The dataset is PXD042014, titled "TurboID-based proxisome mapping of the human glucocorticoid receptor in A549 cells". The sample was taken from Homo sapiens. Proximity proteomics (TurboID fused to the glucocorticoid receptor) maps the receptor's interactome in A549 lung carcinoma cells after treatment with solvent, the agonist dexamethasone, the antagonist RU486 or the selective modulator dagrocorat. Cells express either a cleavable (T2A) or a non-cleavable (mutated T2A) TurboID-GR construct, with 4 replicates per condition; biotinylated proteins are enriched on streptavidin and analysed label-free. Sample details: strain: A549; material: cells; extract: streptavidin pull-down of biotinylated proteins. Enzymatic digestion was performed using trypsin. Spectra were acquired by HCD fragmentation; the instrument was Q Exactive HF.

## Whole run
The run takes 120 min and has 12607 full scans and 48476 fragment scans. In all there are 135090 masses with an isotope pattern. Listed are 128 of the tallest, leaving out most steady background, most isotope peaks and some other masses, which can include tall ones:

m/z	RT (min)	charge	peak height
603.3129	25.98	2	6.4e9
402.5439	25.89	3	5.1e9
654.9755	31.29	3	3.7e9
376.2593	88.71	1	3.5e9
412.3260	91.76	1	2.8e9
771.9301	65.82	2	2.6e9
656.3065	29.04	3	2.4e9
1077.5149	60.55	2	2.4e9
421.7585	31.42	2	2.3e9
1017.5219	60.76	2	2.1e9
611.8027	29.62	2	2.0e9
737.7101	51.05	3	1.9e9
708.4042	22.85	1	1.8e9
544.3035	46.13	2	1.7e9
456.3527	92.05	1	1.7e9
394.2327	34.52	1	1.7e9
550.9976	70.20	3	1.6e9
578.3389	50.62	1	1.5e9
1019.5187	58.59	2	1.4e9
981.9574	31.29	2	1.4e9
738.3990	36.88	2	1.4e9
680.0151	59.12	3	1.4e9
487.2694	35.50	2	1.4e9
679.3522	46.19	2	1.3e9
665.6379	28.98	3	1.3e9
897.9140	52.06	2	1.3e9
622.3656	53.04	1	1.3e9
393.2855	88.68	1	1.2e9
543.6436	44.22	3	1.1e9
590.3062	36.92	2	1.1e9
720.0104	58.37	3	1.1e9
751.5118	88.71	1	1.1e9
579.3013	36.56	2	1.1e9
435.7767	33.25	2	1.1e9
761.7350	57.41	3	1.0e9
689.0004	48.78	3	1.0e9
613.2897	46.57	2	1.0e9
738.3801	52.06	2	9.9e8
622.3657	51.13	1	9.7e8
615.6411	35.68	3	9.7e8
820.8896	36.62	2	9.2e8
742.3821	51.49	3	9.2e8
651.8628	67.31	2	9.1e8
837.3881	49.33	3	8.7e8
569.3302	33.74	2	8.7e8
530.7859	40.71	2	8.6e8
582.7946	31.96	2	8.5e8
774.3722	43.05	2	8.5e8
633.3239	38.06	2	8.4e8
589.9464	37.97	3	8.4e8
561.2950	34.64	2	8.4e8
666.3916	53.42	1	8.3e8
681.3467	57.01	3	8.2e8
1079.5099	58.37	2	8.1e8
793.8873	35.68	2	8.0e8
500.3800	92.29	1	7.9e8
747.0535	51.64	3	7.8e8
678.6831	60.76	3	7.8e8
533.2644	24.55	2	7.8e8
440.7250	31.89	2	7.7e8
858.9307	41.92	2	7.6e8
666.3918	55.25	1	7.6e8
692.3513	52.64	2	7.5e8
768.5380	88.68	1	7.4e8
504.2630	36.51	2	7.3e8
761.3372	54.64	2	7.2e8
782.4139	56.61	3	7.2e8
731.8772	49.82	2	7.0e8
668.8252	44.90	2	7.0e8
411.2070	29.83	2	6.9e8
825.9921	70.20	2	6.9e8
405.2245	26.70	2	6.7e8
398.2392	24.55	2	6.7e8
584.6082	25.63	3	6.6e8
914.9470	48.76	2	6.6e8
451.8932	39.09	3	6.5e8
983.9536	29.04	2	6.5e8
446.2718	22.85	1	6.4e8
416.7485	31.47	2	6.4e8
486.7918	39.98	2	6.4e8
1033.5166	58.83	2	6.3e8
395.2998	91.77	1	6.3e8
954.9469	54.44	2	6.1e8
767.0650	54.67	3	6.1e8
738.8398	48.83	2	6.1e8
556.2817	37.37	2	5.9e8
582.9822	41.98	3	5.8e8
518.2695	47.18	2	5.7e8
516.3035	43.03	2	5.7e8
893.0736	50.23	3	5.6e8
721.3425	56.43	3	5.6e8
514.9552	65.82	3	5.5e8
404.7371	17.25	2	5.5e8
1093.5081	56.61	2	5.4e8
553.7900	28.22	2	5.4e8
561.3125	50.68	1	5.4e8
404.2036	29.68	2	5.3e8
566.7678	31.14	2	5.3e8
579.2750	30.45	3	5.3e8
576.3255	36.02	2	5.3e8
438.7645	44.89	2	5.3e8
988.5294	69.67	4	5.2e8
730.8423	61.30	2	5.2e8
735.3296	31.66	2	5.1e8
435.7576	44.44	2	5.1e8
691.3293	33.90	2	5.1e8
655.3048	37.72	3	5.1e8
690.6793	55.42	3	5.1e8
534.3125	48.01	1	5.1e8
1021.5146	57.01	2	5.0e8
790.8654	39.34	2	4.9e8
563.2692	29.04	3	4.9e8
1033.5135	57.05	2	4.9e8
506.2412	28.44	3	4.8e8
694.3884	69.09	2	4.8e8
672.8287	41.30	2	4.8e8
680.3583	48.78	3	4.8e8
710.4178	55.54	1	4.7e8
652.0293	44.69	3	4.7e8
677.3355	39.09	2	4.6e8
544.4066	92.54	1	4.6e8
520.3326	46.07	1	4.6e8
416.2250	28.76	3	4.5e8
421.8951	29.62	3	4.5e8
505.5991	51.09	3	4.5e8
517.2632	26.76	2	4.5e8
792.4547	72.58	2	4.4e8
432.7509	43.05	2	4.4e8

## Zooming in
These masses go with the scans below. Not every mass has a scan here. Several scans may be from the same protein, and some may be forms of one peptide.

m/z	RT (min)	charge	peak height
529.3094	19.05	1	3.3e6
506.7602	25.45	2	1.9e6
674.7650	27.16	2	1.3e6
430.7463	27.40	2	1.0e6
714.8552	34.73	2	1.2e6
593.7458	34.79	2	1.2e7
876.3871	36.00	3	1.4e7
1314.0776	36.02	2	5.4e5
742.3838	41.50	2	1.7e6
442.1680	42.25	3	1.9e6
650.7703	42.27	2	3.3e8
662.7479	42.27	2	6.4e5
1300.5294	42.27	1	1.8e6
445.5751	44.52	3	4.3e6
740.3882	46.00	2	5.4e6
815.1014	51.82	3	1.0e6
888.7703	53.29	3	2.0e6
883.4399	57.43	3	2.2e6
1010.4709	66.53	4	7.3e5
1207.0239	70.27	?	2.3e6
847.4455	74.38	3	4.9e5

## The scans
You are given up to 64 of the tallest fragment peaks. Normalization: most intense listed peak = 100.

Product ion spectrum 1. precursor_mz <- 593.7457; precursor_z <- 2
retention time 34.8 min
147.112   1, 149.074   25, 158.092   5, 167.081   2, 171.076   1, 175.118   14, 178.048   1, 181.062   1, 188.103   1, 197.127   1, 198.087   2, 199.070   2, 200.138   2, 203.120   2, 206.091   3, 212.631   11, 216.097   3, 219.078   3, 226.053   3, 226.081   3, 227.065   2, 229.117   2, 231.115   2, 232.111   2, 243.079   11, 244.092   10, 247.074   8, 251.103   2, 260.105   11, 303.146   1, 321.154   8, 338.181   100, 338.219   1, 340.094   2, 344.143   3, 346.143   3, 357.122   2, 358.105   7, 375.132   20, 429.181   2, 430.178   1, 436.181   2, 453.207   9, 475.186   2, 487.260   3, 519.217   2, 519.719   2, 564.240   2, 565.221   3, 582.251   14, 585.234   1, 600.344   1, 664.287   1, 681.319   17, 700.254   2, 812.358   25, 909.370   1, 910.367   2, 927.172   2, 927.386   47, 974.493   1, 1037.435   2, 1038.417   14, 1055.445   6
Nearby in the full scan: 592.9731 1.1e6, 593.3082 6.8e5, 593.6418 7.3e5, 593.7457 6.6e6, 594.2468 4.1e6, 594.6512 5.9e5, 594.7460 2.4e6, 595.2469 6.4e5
Peptide call: MQDMVEDYR, confident, 99%
From: Keratin, type II cytoskeletal 1 (KRT1, P04264) (or a close relative), a common contaminant
Interpreted peaks: 158.092 [y1-17]; 175.118 [y1]; 203.120 [int. MV-28]; 216.097 [int. QD-28]; 219.078 [int. DM-28]; 229.117 [int. VE]; 231.115 [int. MV]; 232.111 [a2]; 243.079 [b2-17]; 244.092 [int. QD]; 247.074 [int. DM]; 260.105 [b2]; 321.154 [y2-17]; 338.181 [y2]; 344.143 [int. VED]; 346.143 [int. DMV]; 357.122 [b3-18]; 358.105 [b3-17]; 375.132 [b3]; 436.181 [y3-17]; 453.207 [y3]; 475.186 [int. DMVE]; 519.217 [y8-18^2+]; 519.719 [y8-18^2+ M+1]; 564.240 [y4-18]; 565.221 [y4-17]; 582.251 [y4]; 585.234 [prec-17^2+]; 664.287 [y5-17]; 681.319 [y5]; 812.358 [y6]; 909.370 [y7-18]; 927.386 [y7]; 1037.435 [y8-18]; 1038.417 [y8-17]; 1055.445 [y8]

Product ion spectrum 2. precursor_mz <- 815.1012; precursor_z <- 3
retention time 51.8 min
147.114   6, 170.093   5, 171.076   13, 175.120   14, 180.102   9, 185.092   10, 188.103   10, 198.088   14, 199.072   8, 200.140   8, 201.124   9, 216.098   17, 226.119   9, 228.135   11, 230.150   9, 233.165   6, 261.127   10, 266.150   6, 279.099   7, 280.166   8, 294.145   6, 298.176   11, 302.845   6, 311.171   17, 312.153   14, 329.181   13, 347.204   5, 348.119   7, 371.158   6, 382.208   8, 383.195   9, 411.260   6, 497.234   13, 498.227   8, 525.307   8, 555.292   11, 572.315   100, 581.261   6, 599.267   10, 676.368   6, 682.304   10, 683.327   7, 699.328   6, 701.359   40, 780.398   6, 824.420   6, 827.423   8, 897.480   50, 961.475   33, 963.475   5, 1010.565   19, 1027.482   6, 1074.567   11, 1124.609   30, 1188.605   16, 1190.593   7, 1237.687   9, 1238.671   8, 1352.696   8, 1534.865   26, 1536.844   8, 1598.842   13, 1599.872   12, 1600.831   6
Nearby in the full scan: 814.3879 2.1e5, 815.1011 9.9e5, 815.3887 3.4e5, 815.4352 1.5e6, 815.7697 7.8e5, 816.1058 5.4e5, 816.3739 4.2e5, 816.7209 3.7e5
Peptide call: QSLADTTKPSLINIM(+15.99)IEPQATR, fairly confident, 90%
From: 2-hydroxyacyl-CoA lyase 1 (HACL1, Q9UJ83)
Interpreted peaks: 175.120 [y1]; 185.092 [int. PS]; 188.103 [a2]; 198.088 [b2-18]; 199.072 [b2-17]; 200.140 [int. IN-28]; 201.124 [int. SL]; 216.098 [b2]; 226.119 [int. PQ]; 228.135 [int. IN]; 230.150 [int. TK]; 261.127 [int. IM(+15.99)]; 280.166 [int. PSL-18]; 298.176 [int. PSL]; 311.171 [b3-18]; 312.153 [b3-17]; 329.181 [b3]; 347.204 [y3]; 382.208 [b4-18]; 383.195 [b4-17]; 411.260 [int. PSLI]; 497.234 [b5-18]; 498.227 [b5-17]; 525.307 [int. PSLIN]; 555.292 [y5-17]; 572.315 [y5]; 599.267 [b6-17]; 676.368 [b13-18^2+]; 699.328 [b7-18]; 701.359 [y6]; 827.423 [b8-18]; 897.480 [y8-64]; 961.475 [y8]; 1010.565 [y9-64]; 1074.567 [y9]; 1124.609 [b11-18]; 1188.605 [y10]; 1237.687 [b12-18]; 1238.671 [b12-17]; 1352.696 [b13-17]; 1534.865 [y14-64]; 1598.842 [y14]

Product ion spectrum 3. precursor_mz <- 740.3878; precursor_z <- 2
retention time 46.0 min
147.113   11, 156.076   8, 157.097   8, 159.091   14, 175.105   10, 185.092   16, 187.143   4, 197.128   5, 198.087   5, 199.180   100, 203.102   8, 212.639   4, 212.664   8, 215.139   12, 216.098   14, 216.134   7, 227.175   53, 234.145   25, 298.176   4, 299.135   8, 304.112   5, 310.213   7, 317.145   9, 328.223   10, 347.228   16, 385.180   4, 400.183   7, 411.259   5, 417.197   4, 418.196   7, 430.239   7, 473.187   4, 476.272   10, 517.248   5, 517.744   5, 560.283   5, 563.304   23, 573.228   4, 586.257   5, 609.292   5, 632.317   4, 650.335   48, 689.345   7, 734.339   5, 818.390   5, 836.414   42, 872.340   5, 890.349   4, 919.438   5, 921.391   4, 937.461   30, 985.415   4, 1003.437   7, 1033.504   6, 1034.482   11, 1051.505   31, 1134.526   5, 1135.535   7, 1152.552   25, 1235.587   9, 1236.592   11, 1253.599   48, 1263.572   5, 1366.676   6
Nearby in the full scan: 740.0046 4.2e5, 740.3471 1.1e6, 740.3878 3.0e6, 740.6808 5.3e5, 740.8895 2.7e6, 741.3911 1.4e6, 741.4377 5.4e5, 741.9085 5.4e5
Peptide call: ILTTNTWSSELSK, confident, 99%
From: UDP-glucose 6-dehydrogenase (UGDH, O60701)
Interpreted peaks: 147.113 [y1]; 159.091 [imm W]; 185.092 [int. TT-18]; 187.143 [int. LT-28]; 197.128 [int. LT-18]; 198.087 [int. TN-18]; 199.180 [a2]; 203.102 [int. TT]; 215.139 [int. LT]; 216.098 [int. TN]; 216.134 [y2-18]; 227.175 [b2]; 234.145 [y2]; 299.135 [int. TTN-18]; 304.112 [int. SSE]; 310.213 [b3-18]; 317.145 [int. TTN]; 328.223 [b3]; 347.228 [y3]; 411.259 [b4-18]; 417.197 [int. SSEL]; 418.196 [int. TTNT]; 476.272 [y4]; 517.248 [y9-18^2+]; 517.744 [y9-17^2+]; 563.304 [y5]; 650.335 [y6]; 836.414 [y7]; 937.461 [y8]; 1033.504 [y9-18]; 1034.482 [y9-17]; 1051.505 [y9]; 1135.535 [y10-17]; 1152.552 [y10]; 1235.587 [y11-18]; 1236.592 [y11-18 M+1]; 1253.599 [y11]; 1366.676 [y12]

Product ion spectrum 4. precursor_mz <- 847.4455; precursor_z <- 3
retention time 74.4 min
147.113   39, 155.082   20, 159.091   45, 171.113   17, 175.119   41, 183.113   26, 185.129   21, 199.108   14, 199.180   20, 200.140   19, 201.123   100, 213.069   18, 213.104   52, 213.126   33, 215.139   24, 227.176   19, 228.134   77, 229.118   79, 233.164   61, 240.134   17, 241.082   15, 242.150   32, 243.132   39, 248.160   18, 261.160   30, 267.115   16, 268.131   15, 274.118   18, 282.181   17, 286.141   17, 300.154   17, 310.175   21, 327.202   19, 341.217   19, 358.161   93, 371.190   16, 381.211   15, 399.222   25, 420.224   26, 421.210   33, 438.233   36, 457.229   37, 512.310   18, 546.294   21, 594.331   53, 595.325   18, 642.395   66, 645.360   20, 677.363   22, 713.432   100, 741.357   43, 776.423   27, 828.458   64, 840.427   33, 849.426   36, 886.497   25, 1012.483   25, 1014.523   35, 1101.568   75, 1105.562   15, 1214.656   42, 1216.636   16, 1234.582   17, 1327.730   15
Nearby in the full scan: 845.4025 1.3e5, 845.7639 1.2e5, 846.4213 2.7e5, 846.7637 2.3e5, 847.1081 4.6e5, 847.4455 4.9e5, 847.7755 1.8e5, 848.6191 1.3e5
Peptide call: FIEGVVLQLLEEDDVVM(+15.99)GVQYK picked at isotope +1, fairly confident, 90%
From: Squalene monooxygenase (SQLE, Q14534)
Interpreted peaks: 147.113 [y1]; 233.164 [a2]; 261.160 [b2]; 268.131 [int. EGV-18]; 286.141 [int. EGV]; 300.154 [int. IEG]; 310.175 [y2]; 341.217 [int. VLQ]; 371.190 [y6^2+]; 399.222 [int. IEGV]; 420.224 [y3-18]; 421.210 [y3-17]; 438.233 [y3]; 546.294 [b5]; 594.331 [y5]; 645.360 [b6]; 677.363 [y6-64]; 741.357 [y6]; 840.427 [y7]; 886.497 [b8]

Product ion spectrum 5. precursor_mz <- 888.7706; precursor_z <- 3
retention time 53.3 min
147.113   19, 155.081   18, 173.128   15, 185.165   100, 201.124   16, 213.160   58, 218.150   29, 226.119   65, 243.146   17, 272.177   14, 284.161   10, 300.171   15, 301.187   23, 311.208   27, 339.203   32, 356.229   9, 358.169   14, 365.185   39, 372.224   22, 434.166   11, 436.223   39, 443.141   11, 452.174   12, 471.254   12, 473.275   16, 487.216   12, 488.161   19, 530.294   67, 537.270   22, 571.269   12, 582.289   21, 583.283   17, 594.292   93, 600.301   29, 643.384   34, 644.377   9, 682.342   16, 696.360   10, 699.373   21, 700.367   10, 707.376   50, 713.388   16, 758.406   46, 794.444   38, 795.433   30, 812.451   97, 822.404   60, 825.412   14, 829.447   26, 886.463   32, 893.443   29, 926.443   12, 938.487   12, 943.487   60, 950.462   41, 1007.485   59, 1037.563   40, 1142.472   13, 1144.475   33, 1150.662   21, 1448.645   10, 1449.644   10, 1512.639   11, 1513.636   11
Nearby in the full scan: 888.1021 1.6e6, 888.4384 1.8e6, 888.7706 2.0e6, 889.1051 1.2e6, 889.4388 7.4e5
Peptide call: VLEDNKLPGAICSLTCGGADIGTAM(+15.99)AK, confident, 99%
From: Alpha-aminoadipic semialdehyde dehydrogenase (ALDH7A1, P49419)
Interpreted peaks: 147.113 [y1]; 155.081 [int. PG]; 185.165 [a2]; 201.124 [y2-17]; 213.160 [b2]; 218.150 [y2]; 226.119 [int. PGA]; 243.146 [int. NK]; 301.187 [y3-64]; 339.203 [int. LPGA]; 356.229 [int. NKL]; 365.185 [y3]; 372.224 [y4-64]; 436.223 [y4]; 471.254 [int. DNKL]; 473.275 [y5-64]; 487.216 [int. EDNK]; 530.294 [y6-64]; 537.270 [y5]; 571.269 [b5]; 594.292 [y6]; 682.342 [b6-17]; 699.373 [b6]; 707.376 [y7]; 758.406 [y8-64]; 794.444 [b7-18]; 812.451 [b7]; 822.404 [y8]; 829.447 [y9-64]; 886.463 [y10-64]; 893.443 [y9]; 943.487 [y11-64]; 950.462 [y10]; 1007.485 [y11]; 1037.563 [b10]

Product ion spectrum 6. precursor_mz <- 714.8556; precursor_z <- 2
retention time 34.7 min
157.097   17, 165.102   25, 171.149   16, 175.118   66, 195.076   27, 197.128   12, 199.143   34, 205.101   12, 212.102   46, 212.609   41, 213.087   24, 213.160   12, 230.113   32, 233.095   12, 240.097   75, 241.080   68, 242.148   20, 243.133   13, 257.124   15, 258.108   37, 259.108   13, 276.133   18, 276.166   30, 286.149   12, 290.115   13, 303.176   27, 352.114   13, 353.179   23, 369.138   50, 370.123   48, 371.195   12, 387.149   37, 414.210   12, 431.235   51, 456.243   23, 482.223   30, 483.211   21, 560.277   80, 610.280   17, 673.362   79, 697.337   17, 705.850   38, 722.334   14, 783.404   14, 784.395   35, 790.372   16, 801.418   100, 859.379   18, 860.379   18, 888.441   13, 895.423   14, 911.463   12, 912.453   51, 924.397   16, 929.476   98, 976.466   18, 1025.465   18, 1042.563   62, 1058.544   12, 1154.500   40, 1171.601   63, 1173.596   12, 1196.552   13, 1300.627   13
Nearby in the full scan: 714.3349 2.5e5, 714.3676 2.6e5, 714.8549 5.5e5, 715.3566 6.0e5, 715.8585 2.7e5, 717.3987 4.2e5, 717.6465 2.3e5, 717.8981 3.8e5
Peptide call: QEELQQLEQQR, confident, 99%
From: Plectin (PLEC, Q15149)
Interpreted peaks: 175.118 [y1]; 230.113 [a2]; 240.097 [b2-18]; 241.080 [b2-17]; 242.148 [int. LQ]; 243.133 [int. EL]; 257.124 [int. QQ]; 258.108 [b2]; 286.149 [y2-17]; 303.176 [y2]; 369.138 [b3-18]; 370.123 [b3-17]; 387.149 [b3]; 414.210 [y3-17]; 431.235 [y3]; 482.223 [b4-18]; 483.211 [b4-17]; 560.277 [y4]; 610.280 [b5-18]; 673.362 [y5]; 705.850 [prec-18^2+]; 783.404 [y6-18]; 784.395 [y6-17]; 801.418 [y6]; 911.463 [y7-18]; 912.453 [y7-17]; 929.476 [y7]; 1042.563 [y8]; 1171.601 [y9]

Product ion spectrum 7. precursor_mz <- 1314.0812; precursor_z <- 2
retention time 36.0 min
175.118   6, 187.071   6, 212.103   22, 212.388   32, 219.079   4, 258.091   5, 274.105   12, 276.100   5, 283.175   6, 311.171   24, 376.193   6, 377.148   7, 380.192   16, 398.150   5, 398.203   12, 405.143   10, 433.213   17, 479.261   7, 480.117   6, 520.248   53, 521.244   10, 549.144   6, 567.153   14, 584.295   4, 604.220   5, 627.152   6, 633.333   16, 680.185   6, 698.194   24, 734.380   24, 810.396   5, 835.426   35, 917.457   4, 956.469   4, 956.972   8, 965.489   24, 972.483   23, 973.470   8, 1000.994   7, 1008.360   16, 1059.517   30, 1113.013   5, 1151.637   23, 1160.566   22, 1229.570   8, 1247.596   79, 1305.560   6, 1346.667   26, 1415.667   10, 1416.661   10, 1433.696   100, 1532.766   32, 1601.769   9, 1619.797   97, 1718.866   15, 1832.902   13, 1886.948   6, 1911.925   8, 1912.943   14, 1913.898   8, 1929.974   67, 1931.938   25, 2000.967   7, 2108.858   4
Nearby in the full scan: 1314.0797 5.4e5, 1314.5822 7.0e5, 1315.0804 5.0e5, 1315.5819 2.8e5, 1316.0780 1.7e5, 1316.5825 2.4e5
Peptide call: MSGEC(+119.00)APNVSVSVSTSHTTISGGGSR, fairly confident, 90%
From: Keratin, type II cytoskeletal 1 (KRT1, P04264) (or a close relative), a common contaminant
Interpreted peaks: 175.118 [y1]; 187.071 [int. GE]; 212.103 [int. PN]; 219.079 [b2]; 258.091 [b3-18]; 274.105 [int. SGE]; 276.100 [b3]; 311.171 [int. PNV]; 376.193 [y4]; 377.148 [a4]; 398.203 [int. PNVS]; 405.143 [b4]; 433.213 [y5]; 520.248 [y6]; 627.152 [b5]; 633.333 [y7]; 680.185 [b6-18]; 698.194 [b6]; 734.380 [y8]; 810.396 [y17^2+]; 835.426 [y9]; 956.469 [y20-18^2+]; 956.972 [y20-17^2+]; 965.489 [y20^2+]; 972.483 [y10]; 1000.994 [y21^2+]; 1008.360 [b9]; 1059.517 [y11]; 1160.566 [y12]; 1229.570 [y13-18]; 1247.596 [y13]; 1305.560 [prec-17^2+]; 1346.667 [y14]; 1416.661 [y15-17]; 1433.696 [y15]; 1532.766 [y16]; 1601.769 [y17-18]; 1619.797 [y17]; 1718.866 [y18]; 1832.902 [y19]; 1912.943 [y20-17]; 1929.974 [y20]

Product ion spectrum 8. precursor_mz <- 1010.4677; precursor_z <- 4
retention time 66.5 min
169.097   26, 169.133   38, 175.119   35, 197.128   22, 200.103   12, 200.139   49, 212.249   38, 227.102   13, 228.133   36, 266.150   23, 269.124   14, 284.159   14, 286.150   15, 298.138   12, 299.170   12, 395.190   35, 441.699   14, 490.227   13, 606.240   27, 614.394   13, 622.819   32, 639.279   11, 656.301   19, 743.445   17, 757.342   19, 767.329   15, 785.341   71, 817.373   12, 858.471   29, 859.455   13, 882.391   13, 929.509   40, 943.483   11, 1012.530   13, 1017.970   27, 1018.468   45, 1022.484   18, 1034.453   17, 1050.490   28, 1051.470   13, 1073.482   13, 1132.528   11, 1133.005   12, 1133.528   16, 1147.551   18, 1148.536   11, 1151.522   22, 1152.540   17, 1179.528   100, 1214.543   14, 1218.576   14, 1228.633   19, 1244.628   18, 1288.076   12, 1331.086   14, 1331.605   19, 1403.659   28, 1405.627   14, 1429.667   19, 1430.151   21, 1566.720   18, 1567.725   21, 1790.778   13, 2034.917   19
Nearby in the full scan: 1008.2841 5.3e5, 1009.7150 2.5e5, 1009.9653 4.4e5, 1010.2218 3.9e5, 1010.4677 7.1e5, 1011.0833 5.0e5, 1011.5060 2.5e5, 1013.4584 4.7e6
Peptide call: ERPGSEEPPAEPVSFYTQPFSHYGQALCVSFPQPCR picked at isotope +1, leaning, 70%; or ERPGSEEPPAEPVSFYTQPFSHYGQ(+0.98)ALCVSFPQPCR, doubtful, 5%
From: Aminopeptidase B (RNPEP, Q9H4A4), if the peptide is right
Interpreted peaks (best match): 175.119 [y1]; 266.150 [int. PPA]; 269.124 [b2-17]; 284.159 [int. PVS]; 286.150 [b2]; 298.138 [int. PAE]; 395.190 [int. EPPA]; 441.699 [b8^2+]; 490.227 [b9^2+]; 639.279 [b6-17]; 656.301 [b6]; 757.342 [a7]; 767.329 [b7-18]; 785.341 [b7]; 817.373 [y7-17]; 882.391 [b8]; 1018.468 [y9-18]; 1022.484 [a10]; 1050.490 [b10]; 1132.528 [y10-17]; 1133.528 [y20^2+]; 1179.528 [b11]; 1331.605 [y12-17]

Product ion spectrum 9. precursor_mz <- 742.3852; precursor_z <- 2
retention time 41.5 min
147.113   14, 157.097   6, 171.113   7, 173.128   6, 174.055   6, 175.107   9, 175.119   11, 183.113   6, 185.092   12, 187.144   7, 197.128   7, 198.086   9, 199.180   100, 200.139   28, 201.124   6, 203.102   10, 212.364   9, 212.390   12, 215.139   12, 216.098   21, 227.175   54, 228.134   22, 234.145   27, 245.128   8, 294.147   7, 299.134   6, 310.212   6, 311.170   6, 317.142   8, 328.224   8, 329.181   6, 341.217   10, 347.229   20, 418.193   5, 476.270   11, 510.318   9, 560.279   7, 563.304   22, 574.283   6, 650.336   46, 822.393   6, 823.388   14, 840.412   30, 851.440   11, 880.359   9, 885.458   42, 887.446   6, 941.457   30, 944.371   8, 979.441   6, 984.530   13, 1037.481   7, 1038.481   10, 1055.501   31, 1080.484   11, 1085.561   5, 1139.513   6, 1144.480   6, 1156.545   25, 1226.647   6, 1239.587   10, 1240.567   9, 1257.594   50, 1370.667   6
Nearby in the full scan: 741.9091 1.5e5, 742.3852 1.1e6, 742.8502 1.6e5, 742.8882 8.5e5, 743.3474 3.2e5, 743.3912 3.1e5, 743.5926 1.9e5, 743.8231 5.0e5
Relative to scan 3, this peptide measures about 3.99 Da heavier. The peaks in common include that scan's b2, b3, y1, y2, y3, y4, y5 and y6. Moved by the same mass: that scan's y7 to 840.412, y8 to 941.457, y9 to 1055.501, y10 to 1156.545, y11 to 1257.594.
Peptide call: ILTTNTW(+3.99)SSELSK, fairly confident, 90%
From: UDP-glucose 6-dehydrogenase (UGDH, O60701)
Interpreted peaks: 147.113 [y1]; 173.128 [int. LS-28]; 175.107 [int. TT-28]; 183.113 [int. LS-18]; 185.092 [int. TT-18]; 187.144 [int. LT-28]; 197.128 [int. LT-18]; 198.086 [int. TN-18]; 199.180 [a2]; 201.124 [int. LS]; 203.102 [int. TT]; 215.139 [int. LT]; 216.098 [int. TN]; 227.175 [b2]; 234.145 [y2]; 310.212 [b3-18]; 328.224 [b3]; 347.229 [y3]; 418.193 [int. TTNT]; 476.270 [y4]; 563.304 [y5]; 650.336 [y6]; 822.393 [y7-18]; 823.388 [y7-17]; 840.412 [y7]; 941.457 [y8]; 1037.481 [y9-18]; 1038.481 [y9-17]; 1055.501 [y9]; 1139.513 [y10-17]; 1156.545 [y10]; 1239.587 [y11-18]; 1240.567 [y11-17]; 1257.594 [y11]; 1370.667 [y12]

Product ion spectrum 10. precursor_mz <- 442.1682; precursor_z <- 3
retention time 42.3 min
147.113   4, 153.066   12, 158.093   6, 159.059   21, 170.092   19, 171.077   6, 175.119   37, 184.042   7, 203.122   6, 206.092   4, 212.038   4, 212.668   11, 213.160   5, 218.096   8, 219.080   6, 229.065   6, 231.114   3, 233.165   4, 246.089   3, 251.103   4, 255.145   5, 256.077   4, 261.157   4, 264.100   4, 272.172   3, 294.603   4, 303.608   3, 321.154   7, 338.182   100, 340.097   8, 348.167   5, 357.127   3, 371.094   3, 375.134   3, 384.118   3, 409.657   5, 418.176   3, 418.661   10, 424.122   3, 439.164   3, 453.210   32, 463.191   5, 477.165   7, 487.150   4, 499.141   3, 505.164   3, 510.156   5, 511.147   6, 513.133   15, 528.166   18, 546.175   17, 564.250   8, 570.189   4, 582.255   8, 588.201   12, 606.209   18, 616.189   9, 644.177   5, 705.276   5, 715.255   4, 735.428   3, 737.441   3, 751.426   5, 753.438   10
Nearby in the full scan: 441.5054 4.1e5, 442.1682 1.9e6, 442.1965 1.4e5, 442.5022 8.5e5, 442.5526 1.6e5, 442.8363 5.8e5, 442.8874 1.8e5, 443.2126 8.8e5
Compared with scan 1, this peptide measures about 138.01 Da heavier. The peaks in common include that scan's y1, y2 and y3.
Peptide call: NMQDMVEDYR with an aluminium ion in place of three protons (+23.958 Da) (unlocalised), fairly confident, 90%
From: Keratin, type II cytoskeletal 1 (KRT1, P04264) (or a close relative), a common contaminant
Interpreted peaks: 158.093 [y1-17]; 175.119 [y1]; 203.122 [int. MV-28]; 218.096 [a2]; 229.065 [b2-17]; 231.114 [int. MV]; 246.089 [b2]; 294.603 [y4-18^2+]; 303.608 [y4^2+]; 321.154 [y2-17]; 338.182 [y2]; 375.134 [int. MQD]; 384.118 [int. MVE(+23.96)]; 409.657 [y6-18^2+]; 418.661 [y6^2+]; 453.210 [y3]; 499.141 [int. DMVE(+23.96)]; 588.201 [y4-18]; 606.209 [y4]; 705.276 [y5]

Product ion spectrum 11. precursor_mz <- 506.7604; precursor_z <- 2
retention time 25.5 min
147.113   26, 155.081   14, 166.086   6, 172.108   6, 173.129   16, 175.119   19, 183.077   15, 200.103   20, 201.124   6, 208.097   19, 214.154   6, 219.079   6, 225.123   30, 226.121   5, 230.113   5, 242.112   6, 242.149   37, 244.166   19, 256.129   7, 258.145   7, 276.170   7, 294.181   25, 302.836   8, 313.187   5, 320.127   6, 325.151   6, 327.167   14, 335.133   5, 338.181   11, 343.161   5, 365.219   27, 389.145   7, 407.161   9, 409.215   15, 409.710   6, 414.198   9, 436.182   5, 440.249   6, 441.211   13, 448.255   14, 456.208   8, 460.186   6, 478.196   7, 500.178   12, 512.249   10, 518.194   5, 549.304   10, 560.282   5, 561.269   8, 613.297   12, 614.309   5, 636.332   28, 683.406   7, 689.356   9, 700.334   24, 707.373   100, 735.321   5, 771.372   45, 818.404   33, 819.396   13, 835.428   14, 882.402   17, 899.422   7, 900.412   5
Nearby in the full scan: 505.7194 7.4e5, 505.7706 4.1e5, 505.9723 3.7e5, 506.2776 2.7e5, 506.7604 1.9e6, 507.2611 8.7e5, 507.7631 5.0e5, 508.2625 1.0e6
Peptide call: IQASTM(+15.99)AFK, confident, 99%
From: Transgelin-2 (TAGLN2, P37802)
Interpreted peaks: 147.113 [y1]; 214.154 [a2]; 225.123 [b2-17]; 242.149 [b2]; 276.170 [y2-18]; 294.181 [y2]; 313.187 [b3]; 320.127 [int. TM(+15.99)A]; 365.219 [y3]; 407.161 [int. ASTM(+15.99)]; 441.211 [y8-18^2+]; 448.255 [y4-64]; 512.249 [y4]; 549.304 [y5-64]; 613.297 [y5]; 636.332 [y6-64]; 700.334 [y6]; 707.373 [y7-64]; 771.372 [y7]; 835.428 [y8-64]; 882.402 [y8-17]; 899.422 [y8]

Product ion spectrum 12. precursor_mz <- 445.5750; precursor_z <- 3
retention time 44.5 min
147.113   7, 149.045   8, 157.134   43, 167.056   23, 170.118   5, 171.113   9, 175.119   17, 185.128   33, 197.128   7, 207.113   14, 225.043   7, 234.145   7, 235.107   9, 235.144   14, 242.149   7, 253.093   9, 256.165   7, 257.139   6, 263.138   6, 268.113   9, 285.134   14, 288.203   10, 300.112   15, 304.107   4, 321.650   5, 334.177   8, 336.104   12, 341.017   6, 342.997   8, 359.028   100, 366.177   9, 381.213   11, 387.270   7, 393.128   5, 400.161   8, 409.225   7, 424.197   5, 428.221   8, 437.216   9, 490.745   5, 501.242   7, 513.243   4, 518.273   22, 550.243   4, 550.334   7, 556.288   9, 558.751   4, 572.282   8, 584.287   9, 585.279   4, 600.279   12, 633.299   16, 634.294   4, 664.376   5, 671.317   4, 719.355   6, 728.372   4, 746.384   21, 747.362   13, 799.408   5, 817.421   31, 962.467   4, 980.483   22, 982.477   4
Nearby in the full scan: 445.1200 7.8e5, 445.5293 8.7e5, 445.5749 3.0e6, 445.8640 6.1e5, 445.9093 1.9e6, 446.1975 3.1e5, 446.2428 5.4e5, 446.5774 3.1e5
Peptide call: LAAVYALDHFSK, confident, 99%
From: Peroxisomal acyl-coenzyme A oxidase 3 (ACOX3, O15254)
Interpreted peaks: 147.113 [y1]; 157.134 [a2]; 185.128 [b2]; 234.145 [y2]; 242.149 [int. AAV]; 256.165 [b3]; 334.177 [int. AVY]; 366.177 [int. LDH]; 381.213 [y3]; 400.161 [int. DHF]; 437.216 [int. ALDH]; 490.745 [y8^2+]; 501.242 [y4-17]; 513.243 [int. LDHF]; 518.273 [y4]; 633.299 [y5]; 728.372 [y6-18]; 746.384 [y6]; 799.408 [y7-18]; 817.421 [y7]; 962.467 [y8-18]; 980.483 [y8]

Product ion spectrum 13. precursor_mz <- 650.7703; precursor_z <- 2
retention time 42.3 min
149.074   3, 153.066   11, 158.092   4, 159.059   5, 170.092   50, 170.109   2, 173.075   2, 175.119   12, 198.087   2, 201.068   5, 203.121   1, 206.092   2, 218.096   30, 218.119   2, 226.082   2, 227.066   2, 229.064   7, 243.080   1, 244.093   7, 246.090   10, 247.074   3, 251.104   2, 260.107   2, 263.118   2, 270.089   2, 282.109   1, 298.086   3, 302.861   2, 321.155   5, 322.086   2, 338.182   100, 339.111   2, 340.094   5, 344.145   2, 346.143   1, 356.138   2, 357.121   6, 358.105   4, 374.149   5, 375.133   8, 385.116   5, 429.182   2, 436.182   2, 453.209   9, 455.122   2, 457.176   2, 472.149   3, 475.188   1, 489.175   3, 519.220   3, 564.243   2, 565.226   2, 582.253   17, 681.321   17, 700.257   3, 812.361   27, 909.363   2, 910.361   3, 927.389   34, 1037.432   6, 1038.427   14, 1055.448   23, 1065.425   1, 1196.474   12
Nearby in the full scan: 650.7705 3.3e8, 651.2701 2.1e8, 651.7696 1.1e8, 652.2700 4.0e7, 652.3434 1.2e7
Against scan 10, the neutral mass is about 23.96 Da lighter. Recurring here: scan 10's b2, y1, y2 and y3. Shifted by that mass: scan 10's y4 to 582.253, y5 to 681.321.
Peptide call: NMQDMVEDYR, confident, 99%
From: Keratin, type II cytoskeletal 1 (KRT1, P04264) (or a close relative), a common contaminant
Interpreted peaks: 158.092 [y1-17]; 175.119 [y1]; 218.096 [a2]; 229.064 [b2-17]; 244.093 [int. QD]; 246.090 [b2]; 247.074 [int. DM]; 260.107 [int. MQ]; 321.155 [y2-17]; 338.182 [y2]; 344.145 [int. VED]; 346.143 [int. DMV]; 356.138 [b3-18]; 357.121 [b3-17]; 374.149 [b3]; 375.133 [int. MQD]; 436.182 [y3-17]; 453.209 [y3]; 472.149 [b4-17]; 475.188 [int. DMVE]; 489.175 [b4]; 519.220 [y8-18^2+]; 564.243 [y4-18]; 565.226 [y4-17]; 582.253 [y4]; 681.321 [y5]; 812.361 [y6]; 910.361 [y7-17]; 927.389 [y7]; 1037.432 [y8-18]; 1038.427 [y8-17]; 1055.448 [y8]

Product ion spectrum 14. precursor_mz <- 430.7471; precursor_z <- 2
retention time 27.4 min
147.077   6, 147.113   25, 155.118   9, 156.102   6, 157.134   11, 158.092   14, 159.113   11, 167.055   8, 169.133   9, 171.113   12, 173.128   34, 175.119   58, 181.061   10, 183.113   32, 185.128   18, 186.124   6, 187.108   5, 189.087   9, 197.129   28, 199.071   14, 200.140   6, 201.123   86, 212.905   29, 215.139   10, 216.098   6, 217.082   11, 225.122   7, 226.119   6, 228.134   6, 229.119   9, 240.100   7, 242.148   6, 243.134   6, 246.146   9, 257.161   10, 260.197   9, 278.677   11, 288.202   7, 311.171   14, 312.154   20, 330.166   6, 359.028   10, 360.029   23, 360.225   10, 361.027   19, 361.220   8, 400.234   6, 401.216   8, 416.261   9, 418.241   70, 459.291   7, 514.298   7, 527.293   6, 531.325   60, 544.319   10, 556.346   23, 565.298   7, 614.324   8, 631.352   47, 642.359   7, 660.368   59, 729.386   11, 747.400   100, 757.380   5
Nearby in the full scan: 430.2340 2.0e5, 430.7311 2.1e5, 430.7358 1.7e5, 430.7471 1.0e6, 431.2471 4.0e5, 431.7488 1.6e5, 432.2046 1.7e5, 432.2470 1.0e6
Peptide call: LSELGSVR, confident, 99%
From: Plectin (PLEC, Q15149)
Interpreted peaks: 158.092 [y1-17]; 159.113 [int. SV-28]; 171.113 [int. LG]; 173.128 [a2]; 175.119 [y1]; 183.113 [b2-18]; 187.108 [int. SV]; 189.087 [int. SE-28]; 199.071 [int. SE-18]; 201.123 [b2]; 215.139 [int. EL-28]; 217.082 [int. SE]; 225.122 [int. EL-18]; 243.134 [int. EL]; 257.161 [y2-17]; 312.154 [b3-18]; 330.166 [b3]; 361.220 [y3]; 400.234 [y4-18]; 401.216 [y4-17]; 418.241 [y4]; 514.298 [y5-17]; 531.325 [y5]; 642.359 [y6-18]; 660.368 [y6]; 729.386 [y7-18]; 747.400 [y7]

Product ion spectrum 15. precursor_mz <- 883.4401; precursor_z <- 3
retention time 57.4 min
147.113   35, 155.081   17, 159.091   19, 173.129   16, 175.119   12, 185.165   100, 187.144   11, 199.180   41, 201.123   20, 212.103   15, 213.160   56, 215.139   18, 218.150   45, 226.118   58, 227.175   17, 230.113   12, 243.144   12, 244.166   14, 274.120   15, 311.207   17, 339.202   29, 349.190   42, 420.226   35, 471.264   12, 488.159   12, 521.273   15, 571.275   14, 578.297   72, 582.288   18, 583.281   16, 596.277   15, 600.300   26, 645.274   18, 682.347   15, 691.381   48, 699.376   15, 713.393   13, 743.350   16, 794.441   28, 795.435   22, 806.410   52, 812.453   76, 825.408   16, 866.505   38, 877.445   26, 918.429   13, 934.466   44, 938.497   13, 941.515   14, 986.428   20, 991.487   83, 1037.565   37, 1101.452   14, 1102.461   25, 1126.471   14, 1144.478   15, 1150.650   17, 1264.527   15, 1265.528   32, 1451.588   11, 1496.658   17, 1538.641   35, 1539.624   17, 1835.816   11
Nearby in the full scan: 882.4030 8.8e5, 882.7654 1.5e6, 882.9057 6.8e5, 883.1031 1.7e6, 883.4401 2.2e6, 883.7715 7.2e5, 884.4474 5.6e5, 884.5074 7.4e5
Against scan 5, this peptide measures about 15.99 Da lighter. Recurring here: that scan's b2, b5, b7, b10, y1 and y2. Shifted by that mass: that scan's y3 to 349.190, y4 to 420.226, y5 to 521.273, y6 to 578.297, y7 to 691.381.
Peptide call: VLEDNKLPGAICSLTCGGADIGTAMAK, confident, 99%
From: Alpha-aminoadipic semialdehyde dehydrogenase (ALDH7A1, P49419)
Interpreted peaks: 147.113 [y1]; 155.081 [int. PG]; 185.165 [a2]; 187.144 [int. LT-28]; 201.123 [y2-17]; 212.103 [int. GTA-18]; 213.160 [b2]; 215.139 [int. LT]; 218.150 [y2]; 226.118 [int. PGA]; 230.113 [int. GTA]; 243.144 [int. NK]; 274.120 [int. AMA]; 339.202 [int. LPGA]; 349.190 [y3]; 420.226 [y4]; 521.273 [y5]; 571.275 [b5]; 578.297 [y6]; 682.347 [b6-17]; 691.381 [y7]; 794.441 [b7-18]; 806.410 [y8]; 812.453 [b7]; 877.445 [y9]; 934.466 [y10]; 991.487 [y11]; 1037.565 [b10]; 1150.650 [b11]
Probable co-eluting peptide: LISWYDNEFGYSNR [z=2] - 175.119 [y1]; 227.175 [b2]; 596.277 [y5]; 743.350 [y6]; 986.428 [y8]; 1101.452 [y9]; 1264.527 [y10]

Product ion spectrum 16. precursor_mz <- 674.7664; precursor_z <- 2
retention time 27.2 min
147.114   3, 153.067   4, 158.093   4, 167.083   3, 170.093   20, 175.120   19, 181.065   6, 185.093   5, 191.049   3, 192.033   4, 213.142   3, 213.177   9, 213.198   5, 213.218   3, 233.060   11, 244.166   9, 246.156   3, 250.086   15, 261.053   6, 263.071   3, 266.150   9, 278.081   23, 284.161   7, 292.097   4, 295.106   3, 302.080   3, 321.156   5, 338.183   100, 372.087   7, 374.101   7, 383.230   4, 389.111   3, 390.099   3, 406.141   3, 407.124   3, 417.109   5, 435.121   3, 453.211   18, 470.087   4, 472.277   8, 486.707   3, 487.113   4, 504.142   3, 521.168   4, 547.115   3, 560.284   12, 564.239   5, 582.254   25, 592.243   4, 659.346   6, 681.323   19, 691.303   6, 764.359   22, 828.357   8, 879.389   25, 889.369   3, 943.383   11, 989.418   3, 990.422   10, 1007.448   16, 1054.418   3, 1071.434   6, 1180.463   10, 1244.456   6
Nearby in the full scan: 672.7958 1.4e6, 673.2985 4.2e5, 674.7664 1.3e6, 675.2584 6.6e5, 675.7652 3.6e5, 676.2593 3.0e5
Against scan 13, this peptide measures about 47.99 Da heavier. Recurring here: that scan's y1, y2, y3, y4 and y5.
Peptide call: NM(+31.99)QDM(+15.99)VEDYR, fairly confident, 90%
From: Keratin, type II cytoskeletal 1 (KRT1, P04264) (or a close relative), a common contaminant
Interpreted peaks: 158.093 [y1-17]; 175.120 [y1]; 250.086 [a2]; 261.053 [b2-17]; 263.071 [int. DM(+15.99)]; 278.081 [b2]; 292.097 [int. M(+31.99)Q]; 321.156 [y2-17]; 338.183 [y2]; 389.111 [b3-17]; 406.141 [b3]; 407.124 [int. M(+31.99)QD]; 453.211 [y3]; 504.142 [b4-17]; 521.168 [b4]; 564.239 [y4-18]; 582.254 [y4]; 681.323 [y5]; 764.359 [y6-64]; 828.357 [y6]; 879.389 [y7-64]; 943.383 [y7]; 1007.448 [y8-64]; 1054.418 [y8-17]

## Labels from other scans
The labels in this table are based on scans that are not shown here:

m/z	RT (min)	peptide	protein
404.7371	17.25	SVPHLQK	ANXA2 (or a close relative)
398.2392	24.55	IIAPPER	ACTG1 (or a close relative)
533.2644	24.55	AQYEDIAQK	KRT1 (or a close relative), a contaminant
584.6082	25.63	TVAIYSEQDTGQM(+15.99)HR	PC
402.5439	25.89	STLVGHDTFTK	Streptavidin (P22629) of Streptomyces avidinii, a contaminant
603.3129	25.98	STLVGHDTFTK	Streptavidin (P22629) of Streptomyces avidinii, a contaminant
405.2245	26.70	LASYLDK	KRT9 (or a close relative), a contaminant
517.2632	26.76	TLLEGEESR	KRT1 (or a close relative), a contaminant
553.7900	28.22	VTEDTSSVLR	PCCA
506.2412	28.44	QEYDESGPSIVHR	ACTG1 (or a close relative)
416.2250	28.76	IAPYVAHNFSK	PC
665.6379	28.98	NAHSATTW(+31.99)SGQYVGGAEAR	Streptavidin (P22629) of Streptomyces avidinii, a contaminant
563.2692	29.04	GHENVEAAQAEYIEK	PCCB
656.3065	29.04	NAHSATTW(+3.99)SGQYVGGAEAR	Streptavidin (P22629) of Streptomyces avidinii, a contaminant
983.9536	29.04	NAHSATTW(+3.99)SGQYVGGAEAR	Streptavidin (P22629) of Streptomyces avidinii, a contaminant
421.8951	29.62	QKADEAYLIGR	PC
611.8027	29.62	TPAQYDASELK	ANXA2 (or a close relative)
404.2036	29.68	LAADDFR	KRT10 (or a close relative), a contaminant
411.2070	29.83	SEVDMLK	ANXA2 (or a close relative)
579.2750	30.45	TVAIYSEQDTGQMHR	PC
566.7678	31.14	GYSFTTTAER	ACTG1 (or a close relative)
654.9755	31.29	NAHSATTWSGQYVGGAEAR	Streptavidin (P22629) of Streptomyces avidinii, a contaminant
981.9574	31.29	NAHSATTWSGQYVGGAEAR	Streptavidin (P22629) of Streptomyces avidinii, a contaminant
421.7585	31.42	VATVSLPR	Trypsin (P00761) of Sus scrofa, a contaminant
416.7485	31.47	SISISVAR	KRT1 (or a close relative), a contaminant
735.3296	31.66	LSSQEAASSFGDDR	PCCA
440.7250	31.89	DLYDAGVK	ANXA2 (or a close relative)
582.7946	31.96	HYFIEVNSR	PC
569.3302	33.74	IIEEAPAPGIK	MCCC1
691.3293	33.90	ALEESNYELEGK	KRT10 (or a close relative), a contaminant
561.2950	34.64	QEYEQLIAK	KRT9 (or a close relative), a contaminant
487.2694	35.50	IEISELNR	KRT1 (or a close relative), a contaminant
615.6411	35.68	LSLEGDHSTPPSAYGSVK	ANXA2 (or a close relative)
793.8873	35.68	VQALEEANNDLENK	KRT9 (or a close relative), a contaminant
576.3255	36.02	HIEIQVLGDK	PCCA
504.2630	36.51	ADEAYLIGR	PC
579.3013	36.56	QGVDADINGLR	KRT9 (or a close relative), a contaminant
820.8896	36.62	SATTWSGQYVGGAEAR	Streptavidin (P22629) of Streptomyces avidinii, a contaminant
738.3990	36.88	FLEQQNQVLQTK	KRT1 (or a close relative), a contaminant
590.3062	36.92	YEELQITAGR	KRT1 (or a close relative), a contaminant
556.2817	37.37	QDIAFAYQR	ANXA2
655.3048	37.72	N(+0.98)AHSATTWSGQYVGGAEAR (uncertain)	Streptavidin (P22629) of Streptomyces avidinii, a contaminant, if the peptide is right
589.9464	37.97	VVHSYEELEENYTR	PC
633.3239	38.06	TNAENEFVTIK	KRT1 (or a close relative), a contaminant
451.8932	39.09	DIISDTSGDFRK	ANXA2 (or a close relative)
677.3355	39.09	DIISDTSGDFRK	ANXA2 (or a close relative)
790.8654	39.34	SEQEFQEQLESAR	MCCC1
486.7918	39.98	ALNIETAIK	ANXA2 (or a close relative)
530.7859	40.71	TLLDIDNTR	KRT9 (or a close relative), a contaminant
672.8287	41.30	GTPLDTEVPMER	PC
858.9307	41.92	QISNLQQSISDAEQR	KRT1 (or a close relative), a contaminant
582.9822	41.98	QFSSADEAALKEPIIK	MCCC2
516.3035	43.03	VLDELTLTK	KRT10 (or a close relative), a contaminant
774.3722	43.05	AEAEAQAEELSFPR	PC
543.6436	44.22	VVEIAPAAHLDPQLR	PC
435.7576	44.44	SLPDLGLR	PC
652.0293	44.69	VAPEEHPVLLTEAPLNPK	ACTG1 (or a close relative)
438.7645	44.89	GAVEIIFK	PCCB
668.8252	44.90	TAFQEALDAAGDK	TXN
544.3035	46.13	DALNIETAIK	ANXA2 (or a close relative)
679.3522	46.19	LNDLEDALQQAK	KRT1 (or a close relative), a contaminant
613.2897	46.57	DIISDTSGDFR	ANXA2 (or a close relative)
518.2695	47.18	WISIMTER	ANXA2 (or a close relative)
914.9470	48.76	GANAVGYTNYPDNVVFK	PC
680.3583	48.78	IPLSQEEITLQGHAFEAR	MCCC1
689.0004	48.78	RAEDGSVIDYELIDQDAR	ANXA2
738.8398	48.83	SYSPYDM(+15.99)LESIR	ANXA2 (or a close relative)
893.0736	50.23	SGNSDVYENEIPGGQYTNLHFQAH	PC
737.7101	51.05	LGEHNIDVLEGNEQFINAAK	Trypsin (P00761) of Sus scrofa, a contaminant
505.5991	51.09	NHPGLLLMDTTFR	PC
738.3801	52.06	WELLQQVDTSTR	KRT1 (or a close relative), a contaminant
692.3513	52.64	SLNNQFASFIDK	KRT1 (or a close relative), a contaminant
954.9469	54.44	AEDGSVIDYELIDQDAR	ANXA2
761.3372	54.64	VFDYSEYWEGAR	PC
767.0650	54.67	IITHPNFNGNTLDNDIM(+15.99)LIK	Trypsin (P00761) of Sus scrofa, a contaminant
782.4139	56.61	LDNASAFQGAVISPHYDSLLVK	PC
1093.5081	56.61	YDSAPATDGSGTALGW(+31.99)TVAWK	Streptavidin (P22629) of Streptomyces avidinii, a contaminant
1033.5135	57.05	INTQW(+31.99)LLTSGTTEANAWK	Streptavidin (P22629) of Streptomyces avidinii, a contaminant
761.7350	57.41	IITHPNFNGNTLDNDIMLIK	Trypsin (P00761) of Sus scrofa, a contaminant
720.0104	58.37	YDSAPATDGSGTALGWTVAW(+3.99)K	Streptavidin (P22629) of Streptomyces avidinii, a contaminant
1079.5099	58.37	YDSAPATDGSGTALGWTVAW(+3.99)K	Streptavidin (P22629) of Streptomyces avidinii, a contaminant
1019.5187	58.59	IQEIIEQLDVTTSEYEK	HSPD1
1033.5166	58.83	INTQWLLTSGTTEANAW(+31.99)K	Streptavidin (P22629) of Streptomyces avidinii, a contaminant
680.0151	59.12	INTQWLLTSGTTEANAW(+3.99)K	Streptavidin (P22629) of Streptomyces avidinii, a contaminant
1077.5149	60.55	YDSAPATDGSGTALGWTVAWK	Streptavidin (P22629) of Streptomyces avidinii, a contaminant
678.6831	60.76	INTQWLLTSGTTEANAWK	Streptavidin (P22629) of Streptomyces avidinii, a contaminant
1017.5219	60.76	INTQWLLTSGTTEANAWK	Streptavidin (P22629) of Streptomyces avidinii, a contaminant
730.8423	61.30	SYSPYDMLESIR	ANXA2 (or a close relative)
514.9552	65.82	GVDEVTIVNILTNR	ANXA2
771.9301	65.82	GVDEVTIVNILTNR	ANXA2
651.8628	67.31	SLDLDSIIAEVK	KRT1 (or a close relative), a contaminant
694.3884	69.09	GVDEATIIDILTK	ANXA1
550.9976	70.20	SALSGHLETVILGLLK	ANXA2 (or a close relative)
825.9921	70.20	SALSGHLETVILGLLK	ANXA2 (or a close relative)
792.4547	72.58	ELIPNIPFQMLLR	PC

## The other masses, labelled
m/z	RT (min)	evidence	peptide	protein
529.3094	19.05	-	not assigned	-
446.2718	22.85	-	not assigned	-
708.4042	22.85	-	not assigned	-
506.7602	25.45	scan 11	IQASTM(+15.99)AFK	TAGLN2
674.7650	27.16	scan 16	NM(+31.99)QDM(+15.99)VEDYR	KRT1 (or a close relative), a contaminant
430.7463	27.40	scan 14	LSELGSVR	PLEC
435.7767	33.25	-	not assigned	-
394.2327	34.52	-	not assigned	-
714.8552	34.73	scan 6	QEELQQLEQQR	PLEC
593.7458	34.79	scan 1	MQDMVEDYR	KRT1 (or a close relative), a contaminant
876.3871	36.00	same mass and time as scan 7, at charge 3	MSGEC(+119.00)APNVSVSVSTSHTTISGGGSR	KRT1 (or a close relative), a contaminant
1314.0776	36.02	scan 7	MSGEC(+119.00)APNVSVSVSTSHTTISGGGSR	KRT1 (or a close relative), a contaminant
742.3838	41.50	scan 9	ILTTNTW(+3.99)SSELSK	UGDH
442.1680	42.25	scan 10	NMQDMVEDYR with an aluminium ion in place of three protons (+23.958 Da) (unlocalised)	KRT1 (or a close relative), a contaminant
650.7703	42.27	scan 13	NMQDMVEDYR	KRT1 (or a close relative), a contaminant
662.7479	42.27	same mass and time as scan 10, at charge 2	NMQDMVEDYR + an aluminium ion in place of three protons (+23.958 Da) (site open)	KRT1 (or a close relative), a contaminant
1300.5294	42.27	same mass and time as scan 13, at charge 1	NMQDMVEDYR	KRT1 (or a close relative), a contaminant
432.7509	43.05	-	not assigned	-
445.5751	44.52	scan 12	LAAVYALDHFSK	ACOX3
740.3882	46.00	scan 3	ILTTNTWSSELSK	UGDH
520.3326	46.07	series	likely an ethoxylated polymer, one of a series with steps of C2H4O	-
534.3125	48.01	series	likely an ethoxylated polymer, one of a series with steps of C2H4O	-
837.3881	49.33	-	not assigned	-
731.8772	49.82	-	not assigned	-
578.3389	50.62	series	likely an ethoxylated polymer, one of a series with steps of C2H4O	-
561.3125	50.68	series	likely an ethoxylated polymer, one of a series with steps of C2H4O	-
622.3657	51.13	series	likely an ethoxylated polymer, one of a series with steps of C2H4O	-
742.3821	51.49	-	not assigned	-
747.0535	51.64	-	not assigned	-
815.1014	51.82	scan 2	QSLADTTKPSLINIM(+15.99)IEPQATR	HACL1
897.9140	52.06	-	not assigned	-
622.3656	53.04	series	likely an ethoxylated polymer, one of a series with steps of C2H4O	-
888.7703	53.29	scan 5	VLEDNKLPGAICSLTCGGADIGTAM(+15.99)AK	ALDH7A1
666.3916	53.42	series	likely an ethoxylated polymer, one of a series with steps of C2H4O	-
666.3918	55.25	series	likely an ethoxylated polymer, one of a series with steps of C2H4O	-
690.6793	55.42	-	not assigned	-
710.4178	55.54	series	likely an ethoxylated polymer, one of a series with steps of C2H4O	-
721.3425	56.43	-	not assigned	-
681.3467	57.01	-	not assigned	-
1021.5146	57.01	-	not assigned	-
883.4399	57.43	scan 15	VLEDNKLPGAICSLTCGGADIGTAMAK	ALDH7A1
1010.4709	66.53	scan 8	ERPGSEEPPAEPVSFYTQPFSHYGQALCVSFPQPCR picked at isotope +1 (uncertain)	RNPEP, if the peptide is right
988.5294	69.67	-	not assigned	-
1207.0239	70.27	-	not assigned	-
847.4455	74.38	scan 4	FIEGVVLQLLEEDDVVM(+15.99)GVQYK picked at isotope +1	SQLE
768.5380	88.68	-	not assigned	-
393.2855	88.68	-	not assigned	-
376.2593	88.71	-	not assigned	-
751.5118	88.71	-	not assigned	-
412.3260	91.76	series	likely an ethoxylated polymer, one of a series with steps of C2H4O	-
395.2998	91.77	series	likely an ethoxylated polymer, one of a series with steps of C2H4O	-
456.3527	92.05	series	likely an ethoxylated polymer, one of a series with steps of C2H4O	-
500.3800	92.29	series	likely an ethoxylated polymer, one of a series with steps of C2H4O	-
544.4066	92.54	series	likely an ethoxylated polymer, one of a series with steps of C2H4O	-

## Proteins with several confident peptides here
- Scans 1, 7, 10, 13 and 16: 3 peptides of Keratin, type II cytoskeletal 1 (KRT1, P04264), a common contaminant. These scans cover residues 258-267 and 493-518 of its 644 residues.
- Scans 6 and 14: 2 peptides of Plectin (PLEC, Q15149). These scans cover residues 2707-2717 and 3478-3485 of its 4684 residues.